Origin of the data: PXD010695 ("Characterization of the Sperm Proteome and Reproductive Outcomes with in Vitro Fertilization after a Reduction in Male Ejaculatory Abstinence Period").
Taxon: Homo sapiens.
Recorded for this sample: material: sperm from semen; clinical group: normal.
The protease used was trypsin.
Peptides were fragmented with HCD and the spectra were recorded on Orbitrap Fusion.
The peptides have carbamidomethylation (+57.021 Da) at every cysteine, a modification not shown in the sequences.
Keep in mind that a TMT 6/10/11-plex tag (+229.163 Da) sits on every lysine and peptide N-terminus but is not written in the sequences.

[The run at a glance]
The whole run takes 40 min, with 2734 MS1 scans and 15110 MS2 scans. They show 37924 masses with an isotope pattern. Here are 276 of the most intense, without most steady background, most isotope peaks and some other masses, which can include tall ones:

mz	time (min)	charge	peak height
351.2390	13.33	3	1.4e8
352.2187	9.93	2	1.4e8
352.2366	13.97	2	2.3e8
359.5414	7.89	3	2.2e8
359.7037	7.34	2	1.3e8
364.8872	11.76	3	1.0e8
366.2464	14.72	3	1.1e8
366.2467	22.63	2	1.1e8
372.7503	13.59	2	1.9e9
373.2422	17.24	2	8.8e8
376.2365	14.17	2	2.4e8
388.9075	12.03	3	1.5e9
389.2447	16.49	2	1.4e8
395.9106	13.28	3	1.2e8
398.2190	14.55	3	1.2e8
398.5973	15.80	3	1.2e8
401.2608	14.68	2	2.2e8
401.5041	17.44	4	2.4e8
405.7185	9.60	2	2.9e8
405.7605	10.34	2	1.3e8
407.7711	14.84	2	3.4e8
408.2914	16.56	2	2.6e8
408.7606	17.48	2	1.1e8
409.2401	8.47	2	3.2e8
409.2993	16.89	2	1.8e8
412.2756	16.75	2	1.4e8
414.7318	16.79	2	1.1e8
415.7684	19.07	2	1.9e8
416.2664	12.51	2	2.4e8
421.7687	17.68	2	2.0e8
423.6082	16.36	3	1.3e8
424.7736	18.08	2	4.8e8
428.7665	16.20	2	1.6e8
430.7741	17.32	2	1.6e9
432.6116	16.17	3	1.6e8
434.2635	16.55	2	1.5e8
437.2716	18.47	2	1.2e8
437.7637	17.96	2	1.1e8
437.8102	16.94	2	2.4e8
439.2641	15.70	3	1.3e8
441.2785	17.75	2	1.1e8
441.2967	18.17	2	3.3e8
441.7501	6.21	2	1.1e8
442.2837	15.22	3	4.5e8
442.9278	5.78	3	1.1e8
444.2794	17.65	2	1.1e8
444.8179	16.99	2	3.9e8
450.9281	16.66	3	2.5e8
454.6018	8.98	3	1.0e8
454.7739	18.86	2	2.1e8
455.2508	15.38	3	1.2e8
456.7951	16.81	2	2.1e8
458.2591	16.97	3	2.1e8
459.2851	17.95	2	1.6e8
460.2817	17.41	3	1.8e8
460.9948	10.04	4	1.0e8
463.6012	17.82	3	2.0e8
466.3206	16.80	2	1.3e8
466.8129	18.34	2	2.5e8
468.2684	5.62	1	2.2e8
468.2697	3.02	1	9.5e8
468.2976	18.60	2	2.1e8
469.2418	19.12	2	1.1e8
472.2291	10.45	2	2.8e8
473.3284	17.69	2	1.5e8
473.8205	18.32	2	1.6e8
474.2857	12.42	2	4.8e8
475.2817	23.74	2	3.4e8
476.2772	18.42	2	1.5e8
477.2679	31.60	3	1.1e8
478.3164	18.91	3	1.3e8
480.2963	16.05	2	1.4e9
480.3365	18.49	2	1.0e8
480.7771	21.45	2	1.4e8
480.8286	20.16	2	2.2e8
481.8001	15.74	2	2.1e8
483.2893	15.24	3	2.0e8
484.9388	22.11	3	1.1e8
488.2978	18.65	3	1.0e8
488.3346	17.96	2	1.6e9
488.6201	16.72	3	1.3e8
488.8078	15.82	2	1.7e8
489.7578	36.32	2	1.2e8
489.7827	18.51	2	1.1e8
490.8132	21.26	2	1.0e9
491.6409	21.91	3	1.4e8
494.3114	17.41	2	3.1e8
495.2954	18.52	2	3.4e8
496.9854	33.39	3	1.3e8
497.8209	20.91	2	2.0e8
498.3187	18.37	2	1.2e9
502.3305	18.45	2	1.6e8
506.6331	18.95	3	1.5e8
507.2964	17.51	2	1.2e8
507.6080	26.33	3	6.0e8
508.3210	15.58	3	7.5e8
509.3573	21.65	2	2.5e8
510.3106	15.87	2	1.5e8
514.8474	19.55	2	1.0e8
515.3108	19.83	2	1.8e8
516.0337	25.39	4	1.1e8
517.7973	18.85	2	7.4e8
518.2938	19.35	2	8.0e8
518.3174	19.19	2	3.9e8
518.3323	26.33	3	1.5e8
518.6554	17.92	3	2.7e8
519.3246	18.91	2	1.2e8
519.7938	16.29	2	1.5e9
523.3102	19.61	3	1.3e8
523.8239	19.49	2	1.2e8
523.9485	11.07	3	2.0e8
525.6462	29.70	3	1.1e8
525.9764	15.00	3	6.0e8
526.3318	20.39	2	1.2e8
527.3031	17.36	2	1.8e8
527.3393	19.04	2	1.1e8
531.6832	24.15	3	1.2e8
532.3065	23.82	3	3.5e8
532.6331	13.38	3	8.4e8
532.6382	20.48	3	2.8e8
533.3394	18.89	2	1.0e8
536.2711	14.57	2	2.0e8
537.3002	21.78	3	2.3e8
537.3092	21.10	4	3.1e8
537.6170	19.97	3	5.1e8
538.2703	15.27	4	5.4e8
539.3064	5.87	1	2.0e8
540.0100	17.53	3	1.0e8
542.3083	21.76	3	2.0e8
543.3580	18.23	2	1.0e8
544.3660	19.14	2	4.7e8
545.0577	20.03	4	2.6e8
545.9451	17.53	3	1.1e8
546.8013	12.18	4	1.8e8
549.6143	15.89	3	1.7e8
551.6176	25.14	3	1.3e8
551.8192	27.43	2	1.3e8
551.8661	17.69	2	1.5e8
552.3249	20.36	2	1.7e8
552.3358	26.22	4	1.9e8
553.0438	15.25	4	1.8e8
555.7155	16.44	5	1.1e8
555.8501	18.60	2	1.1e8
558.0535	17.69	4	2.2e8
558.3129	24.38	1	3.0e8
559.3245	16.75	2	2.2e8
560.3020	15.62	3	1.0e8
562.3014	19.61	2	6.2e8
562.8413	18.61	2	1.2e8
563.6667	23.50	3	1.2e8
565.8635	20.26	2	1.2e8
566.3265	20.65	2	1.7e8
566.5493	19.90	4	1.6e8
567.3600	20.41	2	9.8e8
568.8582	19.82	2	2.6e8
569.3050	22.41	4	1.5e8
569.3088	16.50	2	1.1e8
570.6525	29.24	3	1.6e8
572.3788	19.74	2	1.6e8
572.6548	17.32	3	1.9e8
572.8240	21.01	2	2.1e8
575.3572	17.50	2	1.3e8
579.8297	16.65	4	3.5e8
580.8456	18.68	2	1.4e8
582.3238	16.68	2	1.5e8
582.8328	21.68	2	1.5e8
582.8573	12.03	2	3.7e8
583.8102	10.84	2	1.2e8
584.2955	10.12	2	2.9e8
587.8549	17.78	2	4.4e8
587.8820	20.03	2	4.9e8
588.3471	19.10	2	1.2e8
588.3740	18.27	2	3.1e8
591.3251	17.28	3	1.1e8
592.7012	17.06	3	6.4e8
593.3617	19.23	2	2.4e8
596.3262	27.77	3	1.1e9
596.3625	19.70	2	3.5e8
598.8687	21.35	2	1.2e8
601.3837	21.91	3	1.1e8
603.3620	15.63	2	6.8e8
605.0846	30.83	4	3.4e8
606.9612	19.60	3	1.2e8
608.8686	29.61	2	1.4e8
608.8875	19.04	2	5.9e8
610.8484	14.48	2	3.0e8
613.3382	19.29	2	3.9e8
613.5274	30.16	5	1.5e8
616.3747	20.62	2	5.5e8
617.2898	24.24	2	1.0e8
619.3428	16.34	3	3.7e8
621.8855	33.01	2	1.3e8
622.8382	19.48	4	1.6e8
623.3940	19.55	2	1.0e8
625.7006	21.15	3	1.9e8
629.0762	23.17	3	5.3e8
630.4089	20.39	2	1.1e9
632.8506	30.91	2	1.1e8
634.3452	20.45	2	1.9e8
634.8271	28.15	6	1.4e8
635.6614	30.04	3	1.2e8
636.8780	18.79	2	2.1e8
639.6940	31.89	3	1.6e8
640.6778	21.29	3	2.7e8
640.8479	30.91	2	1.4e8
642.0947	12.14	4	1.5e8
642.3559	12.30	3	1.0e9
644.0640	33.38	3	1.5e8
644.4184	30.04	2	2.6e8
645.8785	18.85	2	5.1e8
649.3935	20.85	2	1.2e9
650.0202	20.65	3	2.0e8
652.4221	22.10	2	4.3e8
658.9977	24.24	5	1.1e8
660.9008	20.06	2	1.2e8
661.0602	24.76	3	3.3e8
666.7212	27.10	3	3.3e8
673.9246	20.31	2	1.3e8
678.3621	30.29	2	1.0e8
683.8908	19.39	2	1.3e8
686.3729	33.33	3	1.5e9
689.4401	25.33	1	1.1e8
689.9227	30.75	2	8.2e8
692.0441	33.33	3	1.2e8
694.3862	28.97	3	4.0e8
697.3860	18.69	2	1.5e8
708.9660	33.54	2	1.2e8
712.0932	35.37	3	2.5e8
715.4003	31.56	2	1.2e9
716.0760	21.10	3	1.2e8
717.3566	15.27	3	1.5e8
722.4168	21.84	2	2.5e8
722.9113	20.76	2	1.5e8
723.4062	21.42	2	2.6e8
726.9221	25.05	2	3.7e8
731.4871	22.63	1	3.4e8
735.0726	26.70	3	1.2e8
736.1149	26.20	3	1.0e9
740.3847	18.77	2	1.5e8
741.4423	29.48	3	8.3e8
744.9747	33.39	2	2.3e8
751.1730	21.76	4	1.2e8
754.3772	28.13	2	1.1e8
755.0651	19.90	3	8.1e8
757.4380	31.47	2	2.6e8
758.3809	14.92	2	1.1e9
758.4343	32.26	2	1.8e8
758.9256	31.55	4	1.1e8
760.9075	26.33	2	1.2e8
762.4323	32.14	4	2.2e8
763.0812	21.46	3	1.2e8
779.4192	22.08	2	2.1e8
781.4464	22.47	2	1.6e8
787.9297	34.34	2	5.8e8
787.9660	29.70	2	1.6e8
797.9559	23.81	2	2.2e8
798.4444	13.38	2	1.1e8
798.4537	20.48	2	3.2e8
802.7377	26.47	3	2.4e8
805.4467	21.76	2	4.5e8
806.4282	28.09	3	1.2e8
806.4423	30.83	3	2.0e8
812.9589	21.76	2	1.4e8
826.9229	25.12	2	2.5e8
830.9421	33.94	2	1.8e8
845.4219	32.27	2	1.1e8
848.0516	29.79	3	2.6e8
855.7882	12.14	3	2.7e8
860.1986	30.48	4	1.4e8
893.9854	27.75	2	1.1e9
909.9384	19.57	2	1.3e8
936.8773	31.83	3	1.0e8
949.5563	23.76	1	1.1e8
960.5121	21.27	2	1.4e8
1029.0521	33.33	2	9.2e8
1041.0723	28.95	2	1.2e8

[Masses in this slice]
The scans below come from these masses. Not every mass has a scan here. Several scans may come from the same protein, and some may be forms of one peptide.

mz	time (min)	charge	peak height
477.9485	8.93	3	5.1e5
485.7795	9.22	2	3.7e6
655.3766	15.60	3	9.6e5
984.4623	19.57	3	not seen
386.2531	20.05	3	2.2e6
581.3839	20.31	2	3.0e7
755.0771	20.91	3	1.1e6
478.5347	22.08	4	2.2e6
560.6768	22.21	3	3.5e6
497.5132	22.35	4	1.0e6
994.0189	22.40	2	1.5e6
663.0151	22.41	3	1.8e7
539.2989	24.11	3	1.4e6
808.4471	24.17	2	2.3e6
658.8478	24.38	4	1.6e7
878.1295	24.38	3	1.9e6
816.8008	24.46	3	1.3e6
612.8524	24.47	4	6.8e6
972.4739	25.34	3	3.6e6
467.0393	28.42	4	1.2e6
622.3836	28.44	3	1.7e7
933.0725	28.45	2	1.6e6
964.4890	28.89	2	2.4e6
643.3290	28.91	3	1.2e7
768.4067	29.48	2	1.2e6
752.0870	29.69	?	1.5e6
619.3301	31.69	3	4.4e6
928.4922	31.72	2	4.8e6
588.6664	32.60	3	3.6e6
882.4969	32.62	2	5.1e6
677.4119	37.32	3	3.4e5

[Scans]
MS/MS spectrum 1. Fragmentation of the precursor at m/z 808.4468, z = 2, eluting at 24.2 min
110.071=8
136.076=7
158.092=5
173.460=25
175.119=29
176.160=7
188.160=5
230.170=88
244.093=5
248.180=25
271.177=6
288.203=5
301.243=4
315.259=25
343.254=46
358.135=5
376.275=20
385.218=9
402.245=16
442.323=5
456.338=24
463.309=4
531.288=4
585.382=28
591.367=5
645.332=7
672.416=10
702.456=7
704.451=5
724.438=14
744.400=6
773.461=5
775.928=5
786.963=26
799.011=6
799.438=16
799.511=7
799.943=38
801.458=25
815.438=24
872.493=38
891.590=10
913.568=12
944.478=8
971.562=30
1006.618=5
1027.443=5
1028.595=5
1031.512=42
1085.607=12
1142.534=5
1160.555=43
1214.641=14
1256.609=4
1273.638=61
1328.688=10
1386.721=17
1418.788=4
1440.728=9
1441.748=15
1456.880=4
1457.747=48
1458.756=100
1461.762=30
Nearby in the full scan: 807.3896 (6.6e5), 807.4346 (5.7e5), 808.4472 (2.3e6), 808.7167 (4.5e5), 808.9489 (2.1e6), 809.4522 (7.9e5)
Annotation: [(175.119, "y1 +R"), (288.203, "y2 +L"), (402.245, "y3 +N"), (531.288, "y4 +E"), (645.332, "y5 +N"), (744.400, "y6 +V"), (815.438, "y7 +A"), (944.478, "y8 +E"), (1031.512, "y9 +S"), (1160.555, "y10 +E"), (1273.638, "y11 +L"), (343.254, "b1 +L"), (456.338, "b2 +L"), (585.382, "b3 +E"), (672.416, "b4 +S"), (801.458, "b5 +E"), (872.493, "b6 +A"), (971.562, "b7 +V"), (1085.607, "b8 +N"), (1214.641, "b9 +E"), (1328.688, "b10 +N"), (158.092, "y1-NH3"), (271.177, "y2-NH3"), (385.218, "y3-NH3"), (1142.534, "y10-H2O"), (1256.609, "y11-NH3"), (315.259, "a1"), (773.461, "a5"), (799.438, "precursor-H2O^2+"), (244.093, "internal NE"), (358.135, "internal NEN"), (230.170, "tag ion")]
Match: LLESEAVNENLR
Confidence: 99%
Lower-ranked matches: none close
Protein: Kinesin-like protein KIF21A (KIF21A, Q7Z4S6)

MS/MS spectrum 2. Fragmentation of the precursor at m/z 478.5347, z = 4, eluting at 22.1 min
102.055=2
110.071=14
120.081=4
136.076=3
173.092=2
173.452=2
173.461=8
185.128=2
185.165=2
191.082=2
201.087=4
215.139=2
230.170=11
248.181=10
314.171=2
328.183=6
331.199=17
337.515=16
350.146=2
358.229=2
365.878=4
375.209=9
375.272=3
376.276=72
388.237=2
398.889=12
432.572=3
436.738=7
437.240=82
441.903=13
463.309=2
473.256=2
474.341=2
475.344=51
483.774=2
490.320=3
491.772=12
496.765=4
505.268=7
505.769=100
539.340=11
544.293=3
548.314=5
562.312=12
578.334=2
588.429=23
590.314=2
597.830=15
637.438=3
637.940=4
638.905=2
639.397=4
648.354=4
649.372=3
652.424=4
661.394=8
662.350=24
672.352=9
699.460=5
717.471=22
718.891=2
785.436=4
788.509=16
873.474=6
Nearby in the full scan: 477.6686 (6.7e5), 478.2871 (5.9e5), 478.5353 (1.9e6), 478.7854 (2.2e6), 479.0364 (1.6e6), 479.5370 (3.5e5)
Annotation: none
Match: unknown

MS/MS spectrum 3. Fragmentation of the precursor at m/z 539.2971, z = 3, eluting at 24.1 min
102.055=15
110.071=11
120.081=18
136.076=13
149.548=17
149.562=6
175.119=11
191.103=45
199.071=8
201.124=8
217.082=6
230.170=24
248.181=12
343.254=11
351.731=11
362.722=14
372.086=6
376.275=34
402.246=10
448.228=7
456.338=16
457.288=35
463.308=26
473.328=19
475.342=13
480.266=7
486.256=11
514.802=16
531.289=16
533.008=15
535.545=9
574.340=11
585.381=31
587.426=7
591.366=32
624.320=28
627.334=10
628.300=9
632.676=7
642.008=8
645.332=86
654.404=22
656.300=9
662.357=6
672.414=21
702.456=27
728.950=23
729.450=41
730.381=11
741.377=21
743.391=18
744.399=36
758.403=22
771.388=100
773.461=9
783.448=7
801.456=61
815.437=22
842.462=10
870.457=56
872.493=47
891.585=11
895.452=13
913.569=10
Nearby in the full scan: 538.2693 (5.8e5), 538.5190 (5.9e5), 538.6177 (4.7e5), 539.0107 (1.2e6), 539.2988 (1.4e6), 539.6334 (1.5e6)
Same neutral mass as scan 1, at another charge and at about the same time. Recurring here: scan 1's b5, b6, y1, y3, y4, y5, y6 and y7.
Annotation: [(175.119, "y1 +R"), (402.246, "y3 +NL"), (531.289, "y4 +E"), (645.332, "y5 +N"), (744.399, "y6 +V"), (815.437, "y7 +A"), (343.254, "b1 +L"), (456.338, "b2 +L"), (585.381, "b3 +E"), (672.414, "b4 +S"), (801.456, "b5 +E"), (872.493, "b6 +A"), (628.300, "y5-NH3"), (654.404, "b4-H2O"), (783.448, "b5-H2O"), (773.461, "a5"), (102.055, "Imm-E"), (230.170, "tag ion")]
Match: LLESEAVNENLR
Confidence: 90%
Lower-ranked matches: none close
Protein: Kinesin-like protein KIF21A (KIF21A, Q7Z4S6)

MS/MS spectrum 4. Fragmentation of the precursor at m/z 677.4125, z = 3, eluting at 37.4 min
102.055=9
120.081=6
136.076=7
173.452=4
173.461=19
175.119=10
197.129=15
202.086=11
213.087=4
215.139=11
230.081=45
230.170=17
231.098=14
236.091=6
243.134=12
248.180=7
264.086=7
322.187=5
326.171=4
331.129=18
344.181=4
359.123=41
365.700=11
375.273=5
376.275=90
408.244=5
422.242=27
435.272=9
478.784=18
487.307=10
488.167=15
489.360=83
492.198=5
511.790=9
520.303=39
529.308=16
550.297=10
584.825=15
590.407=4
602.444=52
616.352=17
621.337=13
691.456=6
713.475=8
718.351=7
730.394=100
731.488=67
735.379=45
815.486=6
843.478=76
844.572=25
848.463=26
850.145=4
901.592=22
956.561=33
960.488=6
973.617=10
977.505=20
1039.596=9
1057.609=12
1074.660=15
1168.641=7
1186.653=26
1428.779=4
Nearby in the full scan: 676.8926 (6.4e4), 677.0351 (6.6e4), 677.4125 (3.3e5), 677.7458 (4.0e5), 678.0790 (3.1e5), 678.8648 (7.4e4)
Annotation: [(376.275, "y1 +K"), (489.360, "y2 +L"), (602.444, "y3 +I"), (731.488, "y4 +E"), (844.572, "y5 +I"), (973.617, "y6 +E"), (1074.660, "y7 +T"), (487.307, "b3 +ASV"), (616.352, "b4 +E"), (730.394, "b5 +N"), (843.478, "b6 +L"), (956.561, "b7 +L"), (1057.609, "b8 +T"), (1186.653, "b9 +E"), (1428.779, "b11 +IE"), (713.475, "y4-H2O"), (1039.596, "b8-H2O"), (1168.641, "b9-H2O"), (815.486, "a6"), (197.129, "internal LT-H2O"), (213.087, "internal TE-H2O"), (215.139, "internal LT"), (231.098, "internal TE"), (243.134, "internal EI"), (326.171, "internal LTE-H2O"), (344.181, "internal LTE"), (102.055, "Imm-E"), (230.170, "tag ion")]
Match: ASVENLLTEIEILK
Confidence: 99%
Lower-ranked matches: none close
Protein: Serine/threonine-protein kinase ULK3 (ULK3, Q6PHR2)

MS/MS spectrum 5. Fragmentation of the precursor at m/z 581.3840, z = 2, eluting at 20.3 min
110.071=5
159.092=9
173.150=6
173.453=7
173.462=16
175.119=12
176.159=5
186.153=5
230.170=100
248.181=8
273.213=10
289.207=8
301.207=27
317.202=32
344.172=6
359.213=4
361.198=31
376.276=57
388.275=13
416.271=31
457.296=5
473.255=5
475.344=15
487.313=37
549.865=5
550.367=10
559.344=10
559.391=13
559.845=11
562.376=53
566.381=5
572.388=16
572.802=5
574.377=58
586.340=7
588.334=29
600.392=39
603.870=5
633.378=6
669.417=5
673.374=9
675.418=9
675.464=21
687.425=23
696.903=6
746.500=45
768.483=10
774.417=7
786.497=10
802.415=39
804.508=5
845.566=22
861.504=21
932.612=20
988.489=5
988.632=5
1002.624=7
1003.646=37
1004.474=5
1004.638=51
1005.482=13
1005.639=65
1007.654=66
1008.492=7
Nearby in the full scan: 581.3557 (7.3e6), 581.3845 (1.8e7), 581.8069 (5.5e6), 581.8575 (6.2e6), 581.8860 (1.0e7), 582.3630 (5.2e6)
Annotation: [(376.276, "y1 +K"), (475.344, "y2 +V"), (562.376, "y3 +S"), (675.464, "y4 +I"), (746.500, "y5 +A"), (845.566, "y6 +V"), (317.202, "b1 +S"), (416.271, "b2 +V"), (487.313, "b3 +A"), (600.392, "b4 +I"), (687.425, "b5 +S"), (786.497, "b6 +V"), (669.417, "b5-H2O"), (768.483, "b6-H2O"), (289.207, "a1"), (388.275, "a2"), (230.170, "tag ion")]
Match: SVAISVK
Confidence: 99%
Lower-ranked matches: none close
Protein: Calmin (CLMN, Q96JQ2)
Further peaks fit a co-eluting peptide: ENISEWR, 2+, precursor 581.81. Ions: y1 175.119, y2 361.198, b2 473.255, b3 586.340, b4 673.374, b5 802.415, b6 988.489

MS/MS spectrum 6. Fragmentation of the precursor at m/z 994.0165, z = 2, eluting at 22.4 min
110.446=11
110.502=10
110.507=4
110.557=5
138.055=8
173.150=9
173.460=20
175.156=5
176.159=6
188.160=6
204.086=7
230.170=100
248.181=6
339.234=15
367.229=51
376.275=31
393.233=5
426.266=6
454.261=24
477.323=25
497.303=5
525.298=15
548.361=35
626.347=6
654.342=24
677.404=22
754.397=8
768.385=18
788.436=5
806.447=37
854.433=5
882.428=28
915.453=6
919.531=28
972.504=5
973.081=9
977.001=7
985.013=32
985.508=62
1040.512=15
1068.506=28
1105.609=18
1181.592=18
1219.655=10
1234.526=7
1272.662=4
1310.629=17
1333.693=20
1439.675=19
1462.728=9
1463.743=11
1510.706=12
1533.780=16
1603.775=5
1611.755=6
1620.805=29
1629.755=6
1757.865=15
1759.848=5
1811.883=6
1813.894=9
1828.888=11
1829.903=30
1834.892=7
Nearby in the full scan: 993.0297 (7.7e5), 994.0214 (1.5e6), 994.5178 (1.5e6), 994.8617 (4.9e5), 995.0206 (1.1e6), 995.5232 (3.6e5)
Annotation: [(376.275, "y1 +K"), (477.323, "y2 +T"), (548.361, "y3 +A"), (677.404, "y4 +E"), (806.447, "y5 +E"), (919.531, "y6 +I"), (1105.609, "y7 +W"), (1219.655, "y8 +N"), (1333.693, "y9 +N"), (1462.728, "y10 +E"), (1533.780, "y11 +A"), (1620.805, "y12 +S"), (367.229, "b1 +H"), (454.261, "b2 +S"), (525.298, "b3 +A"), (654.342, "b4 +E"), (768.385, "b5 +N"), (882.428, "b6 +N"), (1068.506, "b7 +W"), (1181.592, "b8 +I"), (1310.629, "b9 +E"), (1439.675, "b10 +E"), (1510.706, "b11 +A"), (1611.755, "b12 +T"), (788.436, "y5-H2O"), (1603.775, "y12-NH3"), (339.234, "a1"), (426.266, "a2"), (497.303, "a3"), (626.347, "a4"), (854.433, "a6"), (1040.512, "a7"), (985.013, "precursor-H2O^2+"), (985.508, "precursor-NH3^2+"), (230.170, "tag ion"), (1463.743, "y10 M+1")]
Match: HSAENNWIEEATK
Confidence: 99%
Lower-ranked matches: none close
Protein: Dynein axonemal light chain 1 (DNAL1, Q4LDG9)

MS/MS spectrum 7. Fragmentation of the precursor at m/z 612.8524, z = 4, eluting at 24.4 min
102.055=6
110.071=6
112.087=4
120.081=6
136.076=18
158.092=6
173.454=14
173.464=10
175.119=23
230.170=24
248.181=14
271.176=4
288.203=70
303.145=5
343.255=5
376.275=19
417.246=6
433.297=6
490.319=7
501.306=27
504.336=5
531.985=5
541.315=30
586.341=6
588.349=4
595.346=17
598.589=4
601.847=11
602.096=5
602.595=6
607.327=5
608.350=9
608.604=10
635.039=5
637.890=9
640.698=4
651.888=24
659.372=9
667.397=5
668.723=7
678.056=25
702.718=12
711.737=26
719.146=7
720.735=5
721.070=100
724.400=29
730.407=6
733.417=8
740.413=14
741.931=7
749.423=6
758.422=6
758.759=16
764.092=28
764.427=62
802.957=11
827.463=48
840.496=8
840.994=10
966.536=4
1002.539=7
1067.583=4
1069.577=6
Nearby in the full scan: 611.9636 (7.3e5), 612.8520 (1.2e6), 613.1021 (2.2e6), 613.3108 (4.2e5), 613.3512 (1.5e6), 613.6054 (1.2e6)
Annotation: [(175.119, "y1 +R"), (288.203, "y2 +L"), (417.246, "y3 +E"), (659.372, "y5 +LE"), (730.407, "y6 +A"), (827.463, "y7 +P"), (724.400, "y12^2+"), (640.698, "y14^3+ +KD"), (702.718, "y16^3+ +GE"), (343.255, "b1 +L"), (501.306, "b5^2+"), (595.346, "b7^2+ +TS"), (651.888, "b8^2+ +L"), (733.417, "b9^2+ +Y"), (541.315, "b10^3+ +R"), (635.039, "b13^3+ +PAL"), (678.056, "b14^3+ +E"), (721.070, "b15^3+ +E"), (758.759, "b16^3+ +L"), (158.092, "y1-NH3"), (271.176, "y2-NH3"), (966.536, "y8-NH3"), (586.341, "b7-H2O^2+"), (802.957, "b10-NH3^2+"), (608.350, "precursor-H2O^4+"), (102.055, "Imm-E"), (112.087, "Imm-R-NH3"), (136.076, "Imm-Y"), (230.170, "tag ion"), (608.604, "precursor-H2O^4+ M+1")]
Match: LGEKDTSLYRPALEELR
Confidence: 99%
Lower-ranked matches: none close
Protein: 26S proteasome non-ATPase regulatory subunit 2 (PSMD2, Q13200)

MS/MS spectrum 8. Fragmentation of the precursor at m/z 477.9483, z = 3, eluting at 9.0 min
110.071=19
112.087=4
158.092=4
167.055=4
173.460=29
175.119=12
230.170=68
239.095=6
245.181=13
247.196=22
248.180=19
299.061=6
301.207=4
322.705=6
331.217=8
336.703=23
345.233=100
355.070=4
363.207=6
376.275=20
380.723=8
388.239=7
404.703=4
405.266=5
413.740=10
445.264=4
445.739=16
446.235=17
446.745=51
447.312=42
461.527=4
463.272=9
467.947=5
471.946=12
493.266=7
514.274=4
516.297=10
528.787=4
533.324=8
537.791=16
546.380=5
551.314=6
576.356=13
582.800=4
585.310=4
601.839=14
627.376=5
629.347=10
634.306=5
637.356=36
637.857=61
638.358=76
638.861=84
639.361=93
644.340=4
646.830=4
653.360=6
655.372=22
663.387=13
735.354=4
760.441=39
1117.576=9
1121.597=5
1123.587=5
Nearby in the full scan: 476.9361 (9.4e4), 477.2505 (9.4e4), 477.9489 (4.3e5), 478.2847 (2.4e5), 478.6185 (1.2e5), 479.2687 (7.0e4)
Annotation: [(376.275, "y1 +K"), (447.312, "y2 +A"), (576.356, "y3 +E"), (663.387, "y4 +S"), (760.441, "y5 +P"), (380.723, "y5^2+"), (551.314, "y8^2+ +GQR"), (331.217, "b1 +T"), (388.239, "b2 +G"), (516.297, "b3 +Q"), (336.703, "b4^2+ +R"), (493.266, "b7^2+ +PSE"), (528.787, "b8^2+ +A"), (655.372, "b4-NH3"), (471.946, "precursor-H2O^3+"), (112.087, "Imm-R-NH3"), (230.170, "tag ion")]
Match: TGQRPSEAK
Confidence: 99%
Lower-ranked matches: none close
Protein: Dynein axonemal light chain 1 (DNAL1, Q4LDG9)

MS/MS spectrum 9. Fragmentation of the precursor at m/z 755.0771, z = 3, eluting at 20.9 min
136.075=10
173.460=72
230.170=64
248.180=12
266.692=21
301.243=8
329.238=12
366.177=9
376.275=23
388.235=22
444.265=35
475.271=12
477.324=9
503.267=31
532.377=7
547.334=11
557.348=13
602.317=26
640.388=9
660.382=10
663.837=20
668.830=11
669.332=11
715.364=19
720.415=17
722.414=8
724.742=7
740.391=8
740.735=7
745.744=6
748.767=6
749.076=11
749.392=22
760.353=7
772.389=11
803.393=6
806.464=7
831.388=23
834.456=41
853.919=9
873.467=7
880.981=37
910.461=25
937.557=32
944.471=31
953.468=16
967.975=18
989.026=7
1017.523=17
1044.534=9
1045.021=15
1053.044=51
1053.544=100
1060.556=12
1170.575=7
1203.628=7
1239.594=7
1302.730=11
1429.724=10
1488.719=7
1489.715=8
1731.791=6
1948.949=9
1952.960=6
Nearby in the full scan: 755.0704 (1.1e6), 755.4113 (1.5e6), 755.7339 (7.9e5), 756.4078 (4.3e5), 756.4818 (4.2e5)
Annotation: [(376.275, "y1 +K"), (477.324, "y2 +T"), (640.388, "y3 +Y"), (937.557, "y6 +PSL"), (547.334, "y7^2+ +R"), (660.382, "y9^2+ +PE"), (880.981, "y13^2+"), (989.026, "y15^2+ +SE"), (503.267, "b3 +GSE"), (760.353, "b5 +PC"), (831.388, "b6 +A"), (944.471, "b7 +L"), (1170.575, "b9 +PE"), (663.837, "b10^2+ +R"), (1302.730, "y9-NH3"), (475.271, "a3"), (803.393, "a6"), (749.076, "precursor-H2O^3+"), (136.075, "Imm-Y"), (230.170, "tag ion")]
Match: GSEPCALPERPSLYTK
Confidence: 99%
Lower-ranked matches: none close
Protein: Prostate-specific antigen (KLK3, P07288)

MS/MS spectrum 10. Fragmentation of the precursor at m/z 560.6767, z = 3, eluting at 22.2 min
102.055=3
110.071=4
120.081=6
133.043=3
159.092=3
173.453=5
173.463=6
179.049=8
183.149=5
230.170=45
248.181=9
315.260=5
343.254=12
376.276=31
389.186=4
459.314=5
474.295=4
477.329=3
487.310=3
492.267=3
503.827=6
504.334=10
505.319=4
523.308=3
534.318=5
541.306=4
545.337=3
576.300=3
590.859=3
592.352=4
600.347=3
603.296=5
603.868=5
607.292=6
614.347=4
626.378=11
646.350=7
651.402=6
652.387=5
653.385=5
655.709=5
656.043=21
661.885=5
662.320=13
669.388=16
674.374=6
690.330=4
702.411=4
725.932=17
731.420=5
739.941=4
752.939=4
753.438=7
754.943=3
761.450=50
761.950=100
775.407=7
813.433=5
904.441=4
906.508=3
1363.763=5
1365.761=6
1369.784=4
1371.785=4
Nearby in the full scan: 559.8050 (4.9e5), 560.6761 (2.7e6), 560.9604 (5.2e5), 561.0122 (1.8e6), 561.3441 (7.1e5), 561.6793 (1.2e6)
Annotation: [(376.276, "y1 +K"), (503.827, "y4^2+ +CLK"), (603.868, "y6^2+ +AE"), (669.388, "y7^2+ +M"), (343.254, "b1 +L"), (474.295, "b2 +M"), (545.337, "b3 +A"), (674.374, "b4 +E"), (315.260, "a1"), (102.055, "Imm-E"), (133.043, "Imm-C(cam)"), (230.170, "tag ion")]
Match: LMAECLKK
Confidence: 99%
Lower-ranked matches: none close
Protein: Serine/threonine-protein kinase B-raf (BRAF, P15056)

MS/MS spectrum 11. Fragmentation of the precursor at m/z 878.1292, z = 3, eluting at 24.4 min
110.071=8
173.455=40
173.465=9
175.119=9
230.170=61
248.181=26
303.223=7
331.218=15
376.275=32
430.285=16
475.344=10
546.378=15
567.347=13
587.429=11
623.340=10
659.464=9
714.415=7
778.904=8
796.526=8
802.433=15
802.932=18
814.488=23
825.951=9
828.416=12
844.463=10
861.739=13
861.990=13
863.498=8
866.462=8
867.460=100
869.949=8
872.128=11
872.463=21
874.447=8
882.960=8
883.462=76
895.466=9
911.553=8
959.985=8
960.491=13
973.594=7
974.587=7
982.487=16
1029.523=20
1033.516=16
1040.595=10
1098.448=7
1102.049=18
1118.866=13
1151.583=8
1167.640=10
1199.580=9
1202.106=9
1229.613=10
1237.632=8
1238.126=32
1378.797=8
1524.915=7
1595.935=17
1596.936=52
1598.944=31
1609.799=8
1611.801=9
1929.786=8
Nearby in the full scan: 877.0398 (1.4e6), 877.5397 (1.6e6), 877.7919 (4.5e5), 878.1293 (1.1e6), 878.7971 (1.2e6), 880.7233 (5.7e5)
Annotation: [(376.275, "y1 +K"), (623.340, "y3 +CS"), (867.460, "y5 +PF"), (982.487, "y6 +D"), (802.433, "y9^2+ +TYK"), (895.466, "y11^2+ +AD"), (959.985, "y12^2+ +E"), (1033.516, "y13^2+ +F"), (1102.049, "y14^2+ +H"), (1151.583, "y15^2+ +V"), (331.218, "b1 +T"), (430.285, "b2 +V"), (567.347, "b3 +H"), (714.415, "b4 +F"), (1029.523, "b7 +EAD"), (825.951, "b10^2+ +TYK"), (883.462, "b11^2+ +D"), (303.223, "a1"), (872.128, "precursor-H2O^3+"), (110.071, "Imm-H"), (230.170, "tag ion"), (802.932, "y9^2+ M+1"), (872.463, "precursor-H2O^3+ M+1"), (960.491, "y12^2+ M+1")]
Match: TVHFEADTYKDPFCSK
Confidence: 99%
Lower-ranked matches: none close
Protein: Calmin (CLMN, Q96JQ2)

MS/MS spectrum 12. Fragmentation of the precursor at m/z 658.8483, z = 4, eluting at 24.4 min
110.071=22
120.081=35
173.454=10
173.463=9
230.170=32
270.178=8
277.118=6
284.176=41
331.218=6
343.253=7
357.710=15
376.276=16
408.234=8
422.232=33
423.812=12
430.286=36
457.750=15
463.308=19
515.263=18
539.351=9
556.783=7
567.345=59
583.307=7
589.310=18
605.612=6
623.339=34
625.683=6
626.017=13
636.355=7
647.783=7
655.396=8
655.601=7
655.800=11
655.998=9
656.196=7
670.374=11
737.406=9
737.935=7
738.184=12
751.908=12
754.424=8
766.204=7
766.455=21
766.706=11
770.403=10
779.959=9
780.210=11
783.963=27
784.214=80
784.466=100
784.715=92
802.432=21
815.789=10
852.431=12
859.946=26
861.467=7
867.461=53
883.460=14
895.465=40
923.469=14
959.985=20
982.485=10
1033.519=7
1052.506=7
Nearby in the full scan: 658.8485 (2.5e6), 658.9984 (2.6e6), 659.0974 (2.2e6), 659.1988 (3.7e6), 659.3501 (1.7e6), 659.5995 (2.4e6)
Same neutral mass as scan 11, in a different charge state and at about the same time. The peaks in common include scan 11's y1, y3, y5, y6, y9^2+, y11^2+, y12^2+ and y13^2+.
Annotation: [(376.276, "y1 +K"), (463.308, "y2 +S"), (623.339, "y3 +C"), (770.403, "y4 +F"), (867.461, "y5 +P"), (982.485, "y6 +D"), (670.374, "y7^2+ +K"), (751.908, "y8^2+ +Y"), (802.432, "y9^2+ +T"), (859.946, "y10^2+ +D"), (895.465, "y11^2+ +A"), (959.985, "y12^2+ +E"), (1033.519, "y13^2+ +F"), (331.218, "b1 +T"), (430.286, "b2 +V"), (567.345, "b3 +H"), (284.176, "b3^2+"), (357.710, "b4^2+ +F"), (422.232, "b5^2+ +E"), (457.750, "b6^2+ +A"), (515.263, "b7^2+ +D"), (883.460, "b11^2+"), (589.310, "b11^3+"), (556.783, "b8-H2O^2+"), (923.469, "b12-NH3^2+"), (539.351, "a3"), (277.118, "internal FE"), (636.355, "internal YKD"), (737.406, "internal DTYK"), (110.071, "Imm-H"), (120.081, "Imm-F"), (230.170, "tag ion")]
Match: TVHFEADTYKDPFCSK
Confidence: 99%
Lower-ranked matches: none close
Protein: Calmin (CLMN, Q96JQ2)

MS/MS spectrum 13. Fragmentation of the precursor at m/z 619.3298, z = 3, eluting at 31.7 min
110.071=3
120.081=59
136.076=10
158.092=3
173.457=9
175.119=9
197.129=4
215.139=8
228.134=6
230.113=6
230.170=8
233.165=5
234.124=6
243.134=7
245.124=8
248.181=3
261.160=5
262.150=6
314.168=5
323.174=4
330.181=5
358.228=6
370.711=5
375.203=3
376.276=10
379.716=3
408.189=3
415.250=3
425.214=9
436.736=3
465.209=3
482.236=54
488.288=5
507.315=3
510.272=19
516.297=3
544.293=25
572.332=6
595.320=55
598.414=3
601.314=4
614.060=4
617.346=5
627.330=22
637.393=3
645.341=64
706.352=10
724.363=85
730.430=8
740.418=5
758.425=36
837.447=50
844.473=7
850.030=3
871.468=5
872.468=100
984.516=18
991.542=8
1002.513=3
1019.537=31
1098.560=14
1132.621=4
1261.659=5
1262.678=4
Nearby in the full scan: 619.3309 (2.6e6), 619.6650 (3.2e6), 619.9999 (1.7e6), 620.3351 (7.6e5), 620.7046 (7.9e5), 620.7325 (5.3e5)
Annotation: [(175.119, "y1 +R"), (262.150, "y2 +S"), (425.214, "y3 +Y"), (482.236, "y4 +G"), (595.320, "y5 +I"), (724.363, "y6 +E"), (837.447, "y7 +L"), (984.516, "y8 +F"), (1098.560, "y9 +N"), (358.228, "b1 +Q"), (415.250, "b2 +G"), (544.293, "b3 +E"), (645.341, "b4 +T"), (758.425, "b5 +L"), (872.468, "b6 +N"), (1019.537, "b7 +F"), (1132.621, "b8 +L"), (1261.659, "b9 +E"), (158.092, "y1-NH3"), (245.124, "y2-NH3"), (408.189, "y3-NH3"), (465.209, "y4-NH3"), (706.352, "y6-H2O"), (627.330, "b4-H2O"), (740.418, "b5-H2O"), (1002.513, "b7-NH3"), (516.297, "a3"), (617.346, "a4"), (730.430, "a5"), (844.473, "a6"), (991.542, "a7"), (197.129, "internal TL-H2O"), (215.139, "internal TL"), (228.134, "internal LN"), (233.165, "internal FL-CO"), (243.134, "internal LE"), (261.160, "internal FL"), (375.203, "internal LNF"), (488.288, "internal LNFL"), (120.081, "Imm-F"), (136.076, "Imm-Y"), (230.170, "tag ion")]
Match: QGETLNFLEIGYSR
Confidence: 99%
Lower-ranked matches: none close
Protein: Extracellular matrix protein 1 (ECM1, Q16610)

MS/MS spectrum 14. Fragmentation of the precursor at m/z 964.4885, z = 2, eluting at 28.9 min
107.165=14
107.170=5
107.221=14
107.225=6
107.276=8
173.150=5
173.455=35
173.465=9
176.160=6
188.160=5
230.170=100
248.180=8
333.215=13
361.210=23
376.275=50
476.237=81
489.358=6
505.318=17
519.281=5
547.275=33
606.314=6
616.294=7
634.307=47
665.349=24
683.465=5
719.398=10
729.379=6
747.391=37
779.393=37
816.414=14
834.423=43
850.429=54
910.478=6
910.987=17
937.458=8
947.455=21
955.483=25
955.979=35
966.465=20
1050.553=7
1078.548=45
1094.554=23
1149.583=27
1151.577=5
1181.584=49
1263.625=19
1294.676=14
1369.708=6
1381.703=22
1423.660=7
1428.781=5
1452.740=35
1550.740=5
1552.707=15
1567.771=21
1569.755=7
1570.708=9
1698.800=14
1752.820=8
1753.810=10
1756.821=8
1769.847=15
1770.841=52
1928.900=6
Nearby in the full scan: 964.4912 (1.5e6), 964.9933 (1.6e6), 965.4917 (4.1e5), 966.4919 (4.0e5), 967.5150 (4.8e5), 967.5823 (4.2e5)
Annotation: [(376.275, "y1 +K"), (505.318, "y2 +E"), (665.349, "y3 +C"), (779.393, "y4 +N"), (850.429, "y5 +A"), (1094.554, "y7 +ML"), (1181.584, "y8 +S"), (1294.676, "y9 +L"), (1381.703, "y10 +S"), (1452.740, "y11 +A"), (1567.771, "y12 +D"), (361.210, "b1 +M"), (476.237, "b2 +D"), (547.275, "b3 +A"), (634.307, "b4 +S"), (747.391, "b5 +L"), (834.423, "b6 +S"), (1078.548, "b8 +ML"), (1149.583, "b9 +A"), (1263.625, "b10 +N"), (1423.660, "b11 +C"), (1552.707, "b12 +E"), (1550.740, "y12-NH3"), (616.294, "b4-H2O"), (729.379, "b5-H2O"), (816.414, "b6-H2O"), (947.455, "b7-H2O"), (333.215, "a1"), (519.281, "a3"), (606.314, "a4"), (719.398, "a5"), (1050.553, "a8"), (955.483, "precursor-H2O^2+"), (955.979, "precursor-NH3^2+"), (230.170, "tag ion")]
Match: MDASLSMLANCEK
Confidence: 99%
Lower-ranked matches: none close
Protein: Dynein axonemal light chain 1 (DNAL1, Q4LDG9)

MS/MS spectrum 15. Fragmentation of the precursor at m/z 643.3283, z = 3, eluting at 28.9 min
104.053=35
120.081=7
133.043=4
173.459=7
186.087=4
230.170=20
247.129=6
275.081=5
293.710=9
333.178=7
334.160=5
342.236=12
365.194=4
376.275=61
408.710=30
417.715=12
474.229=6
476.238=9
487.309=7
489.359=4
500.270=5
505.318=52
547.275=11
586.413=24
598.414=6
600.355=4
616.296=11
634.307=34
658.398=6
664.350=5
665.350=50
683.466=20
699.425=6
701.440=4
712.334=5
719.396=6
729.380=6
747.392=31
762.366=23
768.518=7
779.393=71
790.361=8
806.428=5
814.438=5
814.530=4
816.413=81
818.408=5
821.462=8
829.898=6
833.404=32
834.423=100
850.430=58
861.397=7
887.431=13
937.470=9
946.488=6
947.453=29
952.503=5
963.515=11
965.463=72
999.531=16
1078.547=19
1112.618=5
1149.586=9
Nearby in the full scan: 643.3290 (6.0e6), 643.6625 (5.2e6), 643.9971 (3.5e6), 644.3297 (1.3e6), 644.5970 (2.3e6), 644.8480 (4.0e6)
Same neutral mass as scan 14, in a different charge state and at about the same time. Recurring here: that scan's b6, b8, b9, y1, y2, y3, y4 and y5.
Annotation: [(376.275, "y1 +K"), (505.318, "y2 +E"), (665.350, "y3 +C"), (333.178, "y3^2+"), (779.393, "y4 +N"), (850.430, "y5 +A"), (963.515, "y6 +L"), (476.238, "b2 +MD"), (547.275, "b3 +A"), (634.307, "b4 +S"), (747.392, "b5 +L"), (834.423, "b6 +S"), (965.463, "b7 +M"), (1078.547, "b8 +L"), (1149.586, "b9 +A"), (487.309, "y2-H2O"), (762.366, "y4-NH3"), (833.404, "y5-NH3"), (946.488, "y6-NH3"), (616.296, "b4-H2O"), (729.380, "b5-H2O"), (816.413, "b6-H2O"), (947.453, "b7-H2O"), (719.396, "a5"), (806.428, "a6"), (937.470, "a7"), (186.087, "internal AN"), (275.081, "internal NC"), (104.053, "Imm-M"), (133.043, "Imm-C(cam)"), (230.170, "tag ion")]
Match: MDASLSMLANCEK
Confidence: 99%
Lower-ranked matches: none close
Protein: Dynein axonemal light chain 1 (DNAL1, Q4LDG9)

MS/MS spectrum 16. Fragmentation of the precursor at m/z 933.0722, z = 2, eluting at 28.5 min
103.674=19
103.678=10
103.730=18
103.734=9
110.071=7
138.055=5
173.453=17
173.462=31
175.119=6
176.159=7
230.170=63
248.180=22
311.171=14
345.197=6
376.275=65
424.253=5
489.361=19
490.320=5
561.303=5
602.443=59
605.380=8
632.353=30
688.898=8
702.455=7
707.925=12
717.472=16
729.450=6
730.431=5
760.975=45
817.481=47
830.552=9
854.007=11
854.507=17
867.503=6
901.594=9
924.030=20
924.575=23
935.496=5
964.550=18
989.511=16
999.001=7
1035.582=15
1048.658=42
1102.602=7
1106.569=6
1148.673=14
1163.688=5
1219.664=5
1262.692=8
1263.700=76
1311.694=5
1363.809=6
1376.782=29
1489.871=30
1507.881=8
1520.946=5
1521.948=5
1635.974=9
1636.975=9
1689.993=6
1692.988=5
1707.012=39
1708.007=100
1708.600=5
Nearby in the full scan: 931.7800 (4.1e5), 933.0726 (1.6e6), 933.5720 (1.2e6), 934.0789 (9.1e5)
Annotation: [(376.275, "y1 +K"), (489.361, "y2 +I"), (602.443, "y3 +I"), (717.472, "y4 +D"), (830.552, "y5 +I"), (901.594, "y6 +A"), (1048.658, "y7 +F"), (1163.688, "y8 +D"), (1520.946, "y9 +K"), (760.975, "y9^2+"), (345.197, "b1 +D"), (702.455, "b2 +K"), (817.481, "b3 +D"), (964.550, "b4 +F"), (1035.582, "b5 +A"), (1148.673, "b6 +I"), (1263.700, "b7 +D"), (632.353, "b7^2+"), (1376.782, "b8 +I"), (688.898, "b8^2+"), (1489.871, "b9 +I"), (230.170, "tag ion"), (1521.948, "y9 M+1")]
Match: DKDFAIDIIK
Confidence: 99%
Lower-ranked matches: none close
Protein: Inorganic pyrophosphatase (PPA1, Q15181)

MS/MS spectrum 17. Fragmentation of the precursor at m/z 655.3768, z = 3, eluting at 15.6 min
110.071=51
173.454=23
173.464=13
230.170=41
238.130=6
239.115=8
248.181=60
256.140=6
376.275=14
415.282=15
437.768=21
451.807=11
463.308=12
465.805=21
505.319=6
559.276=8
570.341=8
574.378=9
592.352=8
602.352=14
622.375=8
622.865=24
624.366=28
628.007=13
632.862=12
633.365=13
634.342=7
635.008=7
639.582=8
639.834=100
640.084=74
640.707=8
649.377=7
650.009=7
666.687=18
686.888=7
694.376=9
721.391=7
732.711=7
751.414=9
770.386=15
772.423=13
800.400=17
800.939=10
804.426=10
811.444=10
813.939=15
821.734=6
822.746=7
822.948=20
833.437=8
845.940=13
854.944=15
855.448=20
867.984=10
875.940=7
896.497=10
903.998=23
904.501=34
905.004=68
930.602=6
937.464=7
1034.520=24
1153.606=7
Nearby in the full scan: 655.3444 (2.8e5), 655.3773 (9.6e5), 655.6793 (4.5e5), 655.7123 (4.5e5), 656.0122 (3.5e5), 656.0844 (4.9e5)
Annotation: [(376.275, "y1 +K"), (463.308, "y2 +S"), (592.352, "y3 +E"), (721.391, "y4 +Q[Deamidated]"), (937.464, "y6 +SE"), (1034.520, "y7 +P"), (811.444, "y10^2+ +KET"), (415.282, "b3^2+ +IKE"), (930.602, "b4 +T"), (465.805, "b4^2+"), (622.375, "b7^2+ +PSE"), (686.888, "b8^2+ +Q[Deamidated]"), (751.414, "b9^2+ +E"), (559.276, "y8-H2O^2+"), (505.319, "b5-H2O^2+"), (649.377, "precursor-H2O^3+"), (230.170, "tag ion")]
Match: IKETPSEQ[Deamidated]ESK
Confidence: 99%
Lower-ranked matches: none close
Protein: Calmin (CLMN, Q96JQ2)

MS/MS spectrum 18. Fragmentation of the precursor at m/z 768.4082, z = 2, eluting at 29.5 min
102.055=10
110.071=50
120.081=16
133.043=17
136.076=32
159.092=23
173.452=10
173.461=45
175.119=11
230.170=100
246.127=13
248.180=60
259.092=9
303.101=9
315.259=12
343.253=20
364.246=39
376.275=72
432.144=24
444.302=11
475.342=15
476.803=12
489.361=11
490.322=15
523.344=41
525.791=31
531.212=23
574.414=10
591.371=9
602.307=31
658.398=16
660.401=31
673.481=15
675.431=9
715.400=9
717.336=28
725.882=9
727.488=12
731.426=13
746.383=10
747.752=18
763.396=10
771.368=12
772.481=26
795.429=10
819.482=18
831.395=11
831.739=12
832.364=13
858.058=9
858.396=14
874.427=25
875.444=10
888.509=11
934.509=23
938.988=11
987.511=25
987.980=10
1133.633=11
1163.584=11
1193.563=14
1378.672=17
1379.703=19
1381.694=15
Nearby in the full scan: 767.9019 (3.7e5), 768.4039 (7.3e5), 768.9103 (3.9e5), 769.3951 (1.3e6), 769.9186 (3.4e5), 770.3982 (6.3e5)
Annotation: [(175.119, "y1 +R"), (602.307, "y5"), (717.336, "y6 +D"), (832.364, "y7 +N[Deamidated]"), (1193.563, "y10 +TFI"), (343.253, "b1 +L"), (444.302, "b2 +T"), (591.371, "b3 +F"), (819.482, "b5 +IN[Deamidated]"), (934.509, "b6 +D"), (315.259, "a1"), (120.081, "Imm-F"), (133.043, "Imm-C(cam)"), (230.170, "tag ion")]
Match: LTFIN[Deamidated]DLCGPR
Confidence: 99%
Lower-ranked matches: none close
Protein: Extracellular matrix protein 1 (ECM1, Q16610)

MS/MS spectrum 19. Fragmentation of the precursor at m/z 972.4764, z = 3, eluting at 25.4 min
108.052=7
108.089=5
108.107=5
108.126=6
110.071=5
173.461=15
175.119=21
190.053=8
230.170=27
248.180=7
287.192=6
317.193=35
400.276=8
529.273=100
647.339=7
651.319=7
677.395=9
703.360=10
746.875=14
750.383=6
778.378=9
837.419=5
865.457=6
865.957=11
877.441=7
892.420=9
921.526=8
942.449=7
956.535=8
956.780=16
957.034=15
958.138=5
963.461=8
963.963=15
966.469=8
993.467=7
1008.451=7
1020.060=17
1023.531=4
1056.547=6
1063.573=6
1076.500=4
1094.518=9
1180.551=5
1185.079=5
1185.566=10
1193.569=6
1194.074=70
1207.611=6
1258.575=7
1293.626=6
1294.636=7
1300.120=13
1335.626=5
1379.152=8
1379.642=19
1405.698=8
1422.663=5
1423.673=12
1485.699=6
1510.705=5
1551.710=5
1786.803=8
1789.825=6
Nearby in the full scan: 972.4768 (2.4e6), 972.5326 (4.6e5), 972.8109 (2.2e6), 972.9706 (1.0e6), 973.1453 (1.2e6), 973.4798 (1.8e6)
Annotation: [(175.119, "y1 +R"), (317.193, "y3 +AA"), (529.273, "y5 +PD"), (1405.698, "y10"), (703.360, "y10^2+"), (746.875, "y11^2+ +S"), (1258.575, "y20^2+"), (287.192, "b1 +G"), (400.276, "b2 +I"), (647.339, "b4 +SC"), (778.378, "b5 +M"), (892.420, "b6 +N"), (993.467, "b7 +T"), (1094.518, "b8 +T"), (1207.611, "b9 +L"), (1294.636, "b10 +S"), (1423.673, "b11 +E"), (1510.705, "b12 +S"), (1056.547, "b15^2+ +PFK"), (1194.074, "b17^2+ +CD"), (1300.120, "b19^2+ +PD"), (1335.626, "b20^2+ +A"), (1076.500, "b8-H2O"), (1185.079, "b17-H2O^2+"), (1185.566, "b17-NH3^2+"), (750.383, "a5"), (966.469, "precursor-H2O^3+"), (877.441, "internal PFKCD"), (230.170, "tag ion")]
Match: GISCMNTTLSESPFKCDPDAAR
Confidence: 99%
Lower-ranked matches: none close
Protein: Inorganic pyrophosphatase (PPA1, Q15181)

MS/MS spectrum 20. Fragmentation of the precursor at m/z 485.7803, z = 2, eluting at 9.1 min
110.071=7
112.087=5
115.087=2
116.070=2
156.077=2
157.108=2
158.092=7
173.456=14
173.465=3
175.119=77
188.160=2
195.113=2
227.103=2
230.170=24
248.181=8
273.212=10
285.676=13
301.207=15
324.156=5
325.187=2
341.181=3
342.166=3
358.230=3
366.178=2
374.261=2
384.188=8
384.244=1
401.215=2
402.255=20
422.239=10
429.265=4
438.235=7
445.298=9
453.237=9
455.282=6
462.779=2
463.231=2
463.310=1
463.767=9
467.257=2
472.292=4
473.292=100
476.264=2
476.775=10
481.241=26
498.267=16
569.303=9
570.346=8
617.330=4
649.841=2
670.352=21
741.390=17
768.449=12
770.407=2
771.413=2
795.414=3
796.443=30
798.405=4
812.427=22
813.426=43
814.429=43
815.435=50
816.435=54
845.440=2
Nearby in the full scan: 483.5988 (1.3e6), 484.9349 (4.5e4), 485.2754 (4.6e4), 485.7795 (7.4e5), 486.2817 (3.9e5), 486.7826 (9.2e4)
Annotation: [(175.119, "y1 +R"), (401.215, "y3 +PE"), (498.267, "y4 +P"), (569.303, "y5 +A"), (670.352, "y6 +T"), (301.207, "b1 +A"), (402.255, "b2 +T"), (473.292, "b3 +A"), (570.346, "b4 +P"), (796.443, "b6 +PE"), (157.108, "y1-H2O"), (158.092, "y1-NH3"), (384.188, "y3-NH3"), (481.241, "y4-NH3"), (384.244, "b2-H2O"), (455.282, "b3-H2O"), (273.212, "a1"), (374.261, "a2"), (445.298, "a3"), (768.449, "a6"), (476.775, "precursor-H2O^2+"), (195.113, "internal PP"), (227.103, "internal PE"), (324.156, "internal PPE"), (112.087, "Imm-R-NH3"), (230.170, "tag ion")]
Match: ATAPPER
Confidence: 99%
Lower-ranked matches: none close
Protein: Piercer of microtubule wall 1 protein (PIERCE1, Q5BN46)

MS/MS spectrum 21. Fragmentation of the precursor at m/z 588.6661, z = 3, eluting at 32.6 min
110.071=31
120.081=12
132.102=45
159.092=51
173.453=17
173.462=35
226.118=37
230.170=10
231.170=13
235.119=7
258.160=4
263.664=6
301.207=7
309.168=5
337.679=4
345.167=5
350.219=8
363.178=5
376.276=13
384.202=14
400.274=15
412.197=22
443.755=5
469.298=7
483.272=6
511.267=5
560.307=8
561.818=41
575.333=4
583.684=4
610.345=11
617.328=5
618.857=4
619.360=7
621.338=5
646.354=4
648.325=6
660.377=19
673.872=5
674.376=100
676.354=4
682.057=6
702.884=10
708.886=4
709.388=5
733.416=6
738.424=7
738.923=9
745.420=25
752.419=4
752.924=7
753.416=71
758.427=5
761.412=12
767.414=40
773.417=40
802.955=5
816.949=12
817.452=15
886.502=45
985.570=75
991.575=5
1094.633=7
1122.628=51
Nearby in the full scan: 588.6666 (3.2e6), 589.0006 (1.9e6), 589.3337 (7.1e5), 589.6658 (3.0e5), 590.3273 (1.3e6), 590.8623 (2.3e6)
Annotation: [(132.102, "y1 +L"), (231.170, "y2 +V"), (991.575, "y8"), (301.207, "b1 +A"), (400.274, "b2 +V"), (560.307, "b3 +C"), (617.328, "b4 +G"), (773.417, "b6 +GV"), (886.502, "b7 +L"), (985.570, "b8 +V"), (1122.628, "b9 +H"), (561.818, "b9^2+"), (610.345, "b10^2+ +P"), (674.376, "b11^2+ +Q"), (767.414, "b12^2+ +W"), (816.949, "b13^2+ +V"), (745.420, "a6"), (1094.633, "a9"), (226.118, "internal PQ"), (235.119, "internal HP"), (350.219, "internal LVH"), (363.178, "internal HPQ"), (412.197, "internal PQW"), (511.267, "internal PQWV"), (110.071, "Imm-H"), (159.092, "Imm-W"), (230.170, "tag ion"), (817.452, "b13^2+ M+1")]
Match: AVCGGVLVHPQWVL
Confidence: 99%
Lower-ranked matches: none close
Protein: Prostate-specific antigen (KLK3, P07288)

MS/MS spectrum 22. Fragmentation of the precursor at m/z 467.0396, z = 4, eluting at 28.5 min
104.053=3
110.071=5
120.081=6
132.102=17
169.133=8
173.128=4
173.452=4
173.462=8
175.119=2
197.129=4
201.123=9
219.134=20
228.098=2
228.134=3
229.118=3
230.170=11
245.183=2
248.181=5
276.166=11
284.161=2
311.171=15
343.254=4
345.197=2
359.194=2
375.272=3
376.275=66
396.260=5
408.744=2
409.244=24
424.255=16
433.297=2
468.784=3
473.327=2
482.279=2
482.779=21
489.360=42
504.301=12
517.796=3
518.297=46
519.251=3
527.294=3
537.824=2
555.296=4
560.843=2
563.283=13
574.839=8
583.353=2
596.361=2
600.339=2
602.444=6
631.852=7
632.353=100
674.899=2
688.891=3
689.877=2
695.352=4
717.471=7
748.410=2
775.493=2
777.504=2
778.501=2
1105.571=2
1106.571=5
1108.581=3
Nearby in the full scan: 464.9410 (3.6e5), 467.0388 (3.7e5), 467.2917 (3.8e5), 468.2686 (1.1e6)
Same neutral mass as scan 16, at another charge and at about the same time. Shared peaks include that scan's b1, b7^2+, b8^2+, y1, y2, y3 and y4.
Annotation: [(376.275, "y1 +K"), (489.360, "y2 +I"), (245.183, "y2^2+"), (602.444, "y3 +I"), (717.471, "y4 +D"), (345.197, "b1 +D"), (409.244, "b3^2+ +KD"), (482.779, "b4^2+ +F"), (518.297, "b5^2+ +A"), (574.839, "b6^2+ +I"), (632.353, "b7^2+ +D"), (688.891, "b8^2+ +I"), (201.123, "internal ID-CO"), (229.118, "internal ID"), (120.081, "Imm-F"), (230.170, "tag ion")]
Match: DKDFAIDIIK
Confidence: 99%
Lower-ranked matches: none close
Protein: Inorganic pyrophosphatase (PPA1, Q15181)

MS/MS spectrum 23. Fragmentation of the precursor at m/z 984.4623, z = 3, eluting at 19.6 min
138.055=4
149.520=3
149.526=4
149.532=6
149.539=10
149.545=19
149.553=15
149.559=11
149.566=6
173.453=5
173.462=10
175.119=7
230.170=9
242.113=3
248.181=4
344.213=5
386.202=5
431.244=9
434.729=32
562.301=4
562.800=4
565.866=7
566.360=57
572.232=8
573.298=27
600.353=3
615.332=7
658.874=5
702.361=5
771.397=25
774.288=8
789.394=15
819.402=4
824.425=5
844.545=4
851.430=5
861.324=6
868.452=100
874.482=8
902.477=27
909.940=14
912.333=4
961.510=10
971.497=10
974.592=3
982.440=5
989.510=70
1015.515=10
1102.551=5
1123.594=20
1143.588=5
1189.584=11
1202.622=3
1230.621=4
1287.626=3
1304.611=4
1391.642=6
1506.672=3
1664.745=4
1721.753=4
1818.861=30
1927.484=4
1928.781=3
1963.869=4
Annotation: [(175.119, "y1 +R"), (573.298, "y5"), (771.397, "y7 +PT"), (386.202, "y7^2+"), (868.452, "y8 +P"), (434.729, "y8^2+"), (1015.515, "y9 +F"), (1102.551, "y10 +S"), (1189.584, "y11 +S"), (1304.611, "y12 +D"), (1391.642, "y13 +S"), (1506.672, "y14 +D"), (1664.745, "y16 +GT"), (1721.753, "y17 +G"), (344.213, "b1 +N"), (431.244, "b2 +S"), (615.332, "b4 +PS"), (702.361, "b5 +S"), (789.394, "b6 +S"), (902.477, "b7 +L"), (989.510, "b8 +S"), (1143.588, "b10 +PG"), (1230.621, "b11 +S"), (1287.626, "b12 +G"), (851.430, "y8-NH3"), (971.497, "b8-H2O"), (874.482, "a7"), (961.510, "a8"), (1202.622, "a11"), (242.113, "internal SPG"), (230.170, "tag ion")]
Match: NSPSSSLSPGSGGTDSDSSFPPTPTAER
Confidence: 99%
Lower-ranked matches: none close
Protein: Calmin (CLMN, Q96JQ2)

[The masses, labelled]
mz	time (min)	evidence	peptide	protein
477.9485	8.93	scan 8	TGQRPSEAK	DNAL1
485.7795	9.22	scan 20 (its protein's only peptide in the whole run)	ATAPPER	PIERCE1 (rests on one peptide)
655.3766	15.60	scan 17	IKETPSEQ[Deamidated]ESK	CLMN
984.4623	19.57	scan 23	NSPSSSLSPGSGGTDSDSSFPPTPTAER	CLMN
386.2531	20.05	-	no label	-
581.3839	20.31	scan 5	SVAISVK	CLMN
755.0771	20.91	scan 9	GSEPCALPERPSLYTK	KLK3
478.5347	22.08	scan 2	no label	-
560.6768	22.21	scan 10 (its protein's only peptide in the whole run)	LMAECLKK	BRAF (rests on one peptide)
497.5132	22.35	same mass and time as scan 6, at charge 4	HSAENNWIEEATK	DNAL1
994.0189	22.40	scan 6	HSAENNWIEEATK	DNAL1
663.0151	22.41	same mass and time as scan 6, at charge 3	HSAENNWIEEATK	DNAL1
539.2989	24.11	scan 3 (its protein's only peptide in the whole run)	LLESEAVNENLR	KIF21A (rests on one peptide)
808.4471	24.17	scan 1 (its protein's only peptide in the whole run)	LLESEAVNENLR	KIF21A (rests on one peptide)
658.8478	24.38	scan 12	TVHFEADTYKDPFCSK	CLMN
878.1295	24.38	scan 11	TVHFEADTYKDPFCSK	CLMN
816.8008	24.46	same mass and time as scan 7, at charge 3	LGEKDTSLYRPALEELR	PSMD2
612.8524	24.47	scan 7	LGEKDTSLYRPALEELR	PSMD2
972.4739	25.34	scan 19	GISCMNTTLSESPFKCDPDAAR	PPA1
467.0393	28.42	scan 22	DKDFAIDIIK	PPA1
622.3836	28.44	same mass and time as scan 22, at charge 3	DKDFAIDIIK	PPA1
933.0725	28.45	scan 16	DKDFAIDIIK	PPA1
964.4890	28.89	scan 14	MDASLSMLANCEK	DNAL1
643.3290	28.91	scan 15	MDASLSMLANCEK	DNAL1
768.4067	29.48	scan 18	LTFIN[Deamidated]DLCGPR	ECM1
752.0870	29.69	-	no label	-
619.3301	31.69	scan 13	QGETLNFLEIGYSR	ECM1
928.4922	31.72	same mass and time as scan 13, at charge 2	QGETLNFLEIGYSR	ECM1
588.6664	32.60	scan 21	AVCGGVLVHPQWVL	KLK3
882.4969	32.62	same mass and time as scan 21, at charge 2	AVCGGVLVHPQWVL	KLK3
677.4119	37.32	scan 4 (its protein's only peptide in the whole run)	ASVENLLTEIEILK	ULK3 (rests on one peptide)

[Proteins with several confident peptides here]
- Scans 5, 11, 12, 17 and 23: 4 peptides of Calmin (CLMN, Q96JQ2). These scans cover residues 150-184, 314-324 and 425-440 of its 1002 residues.
- Scans 6, 8, 14 and 15: 3 peptides of Dynein axonemal light chain 1 (DNAL1, Q4LDG9). These scans cover residues 18-26, 40-52 and 156-168 of its 190 residues.
- Scans 9 and 21: 2 peptides of Prostate-specific antigen (KLK3, P07288). These scans cover residues 48-61 and 230-245 of its 261 residues.
- Scans 13 and 18: 2 peptides of Extracellular matrix protein 1 (ECM1, Q16610). These scans cover residues 206-219 and 466-476 of its 540 residues.
- Scans 16, 19 and 22: 2 peptides of Inorganic pyrophosphatase (PPA1, Q15181). These scans cover residues 212-221 and 239-260 of its 289 residues.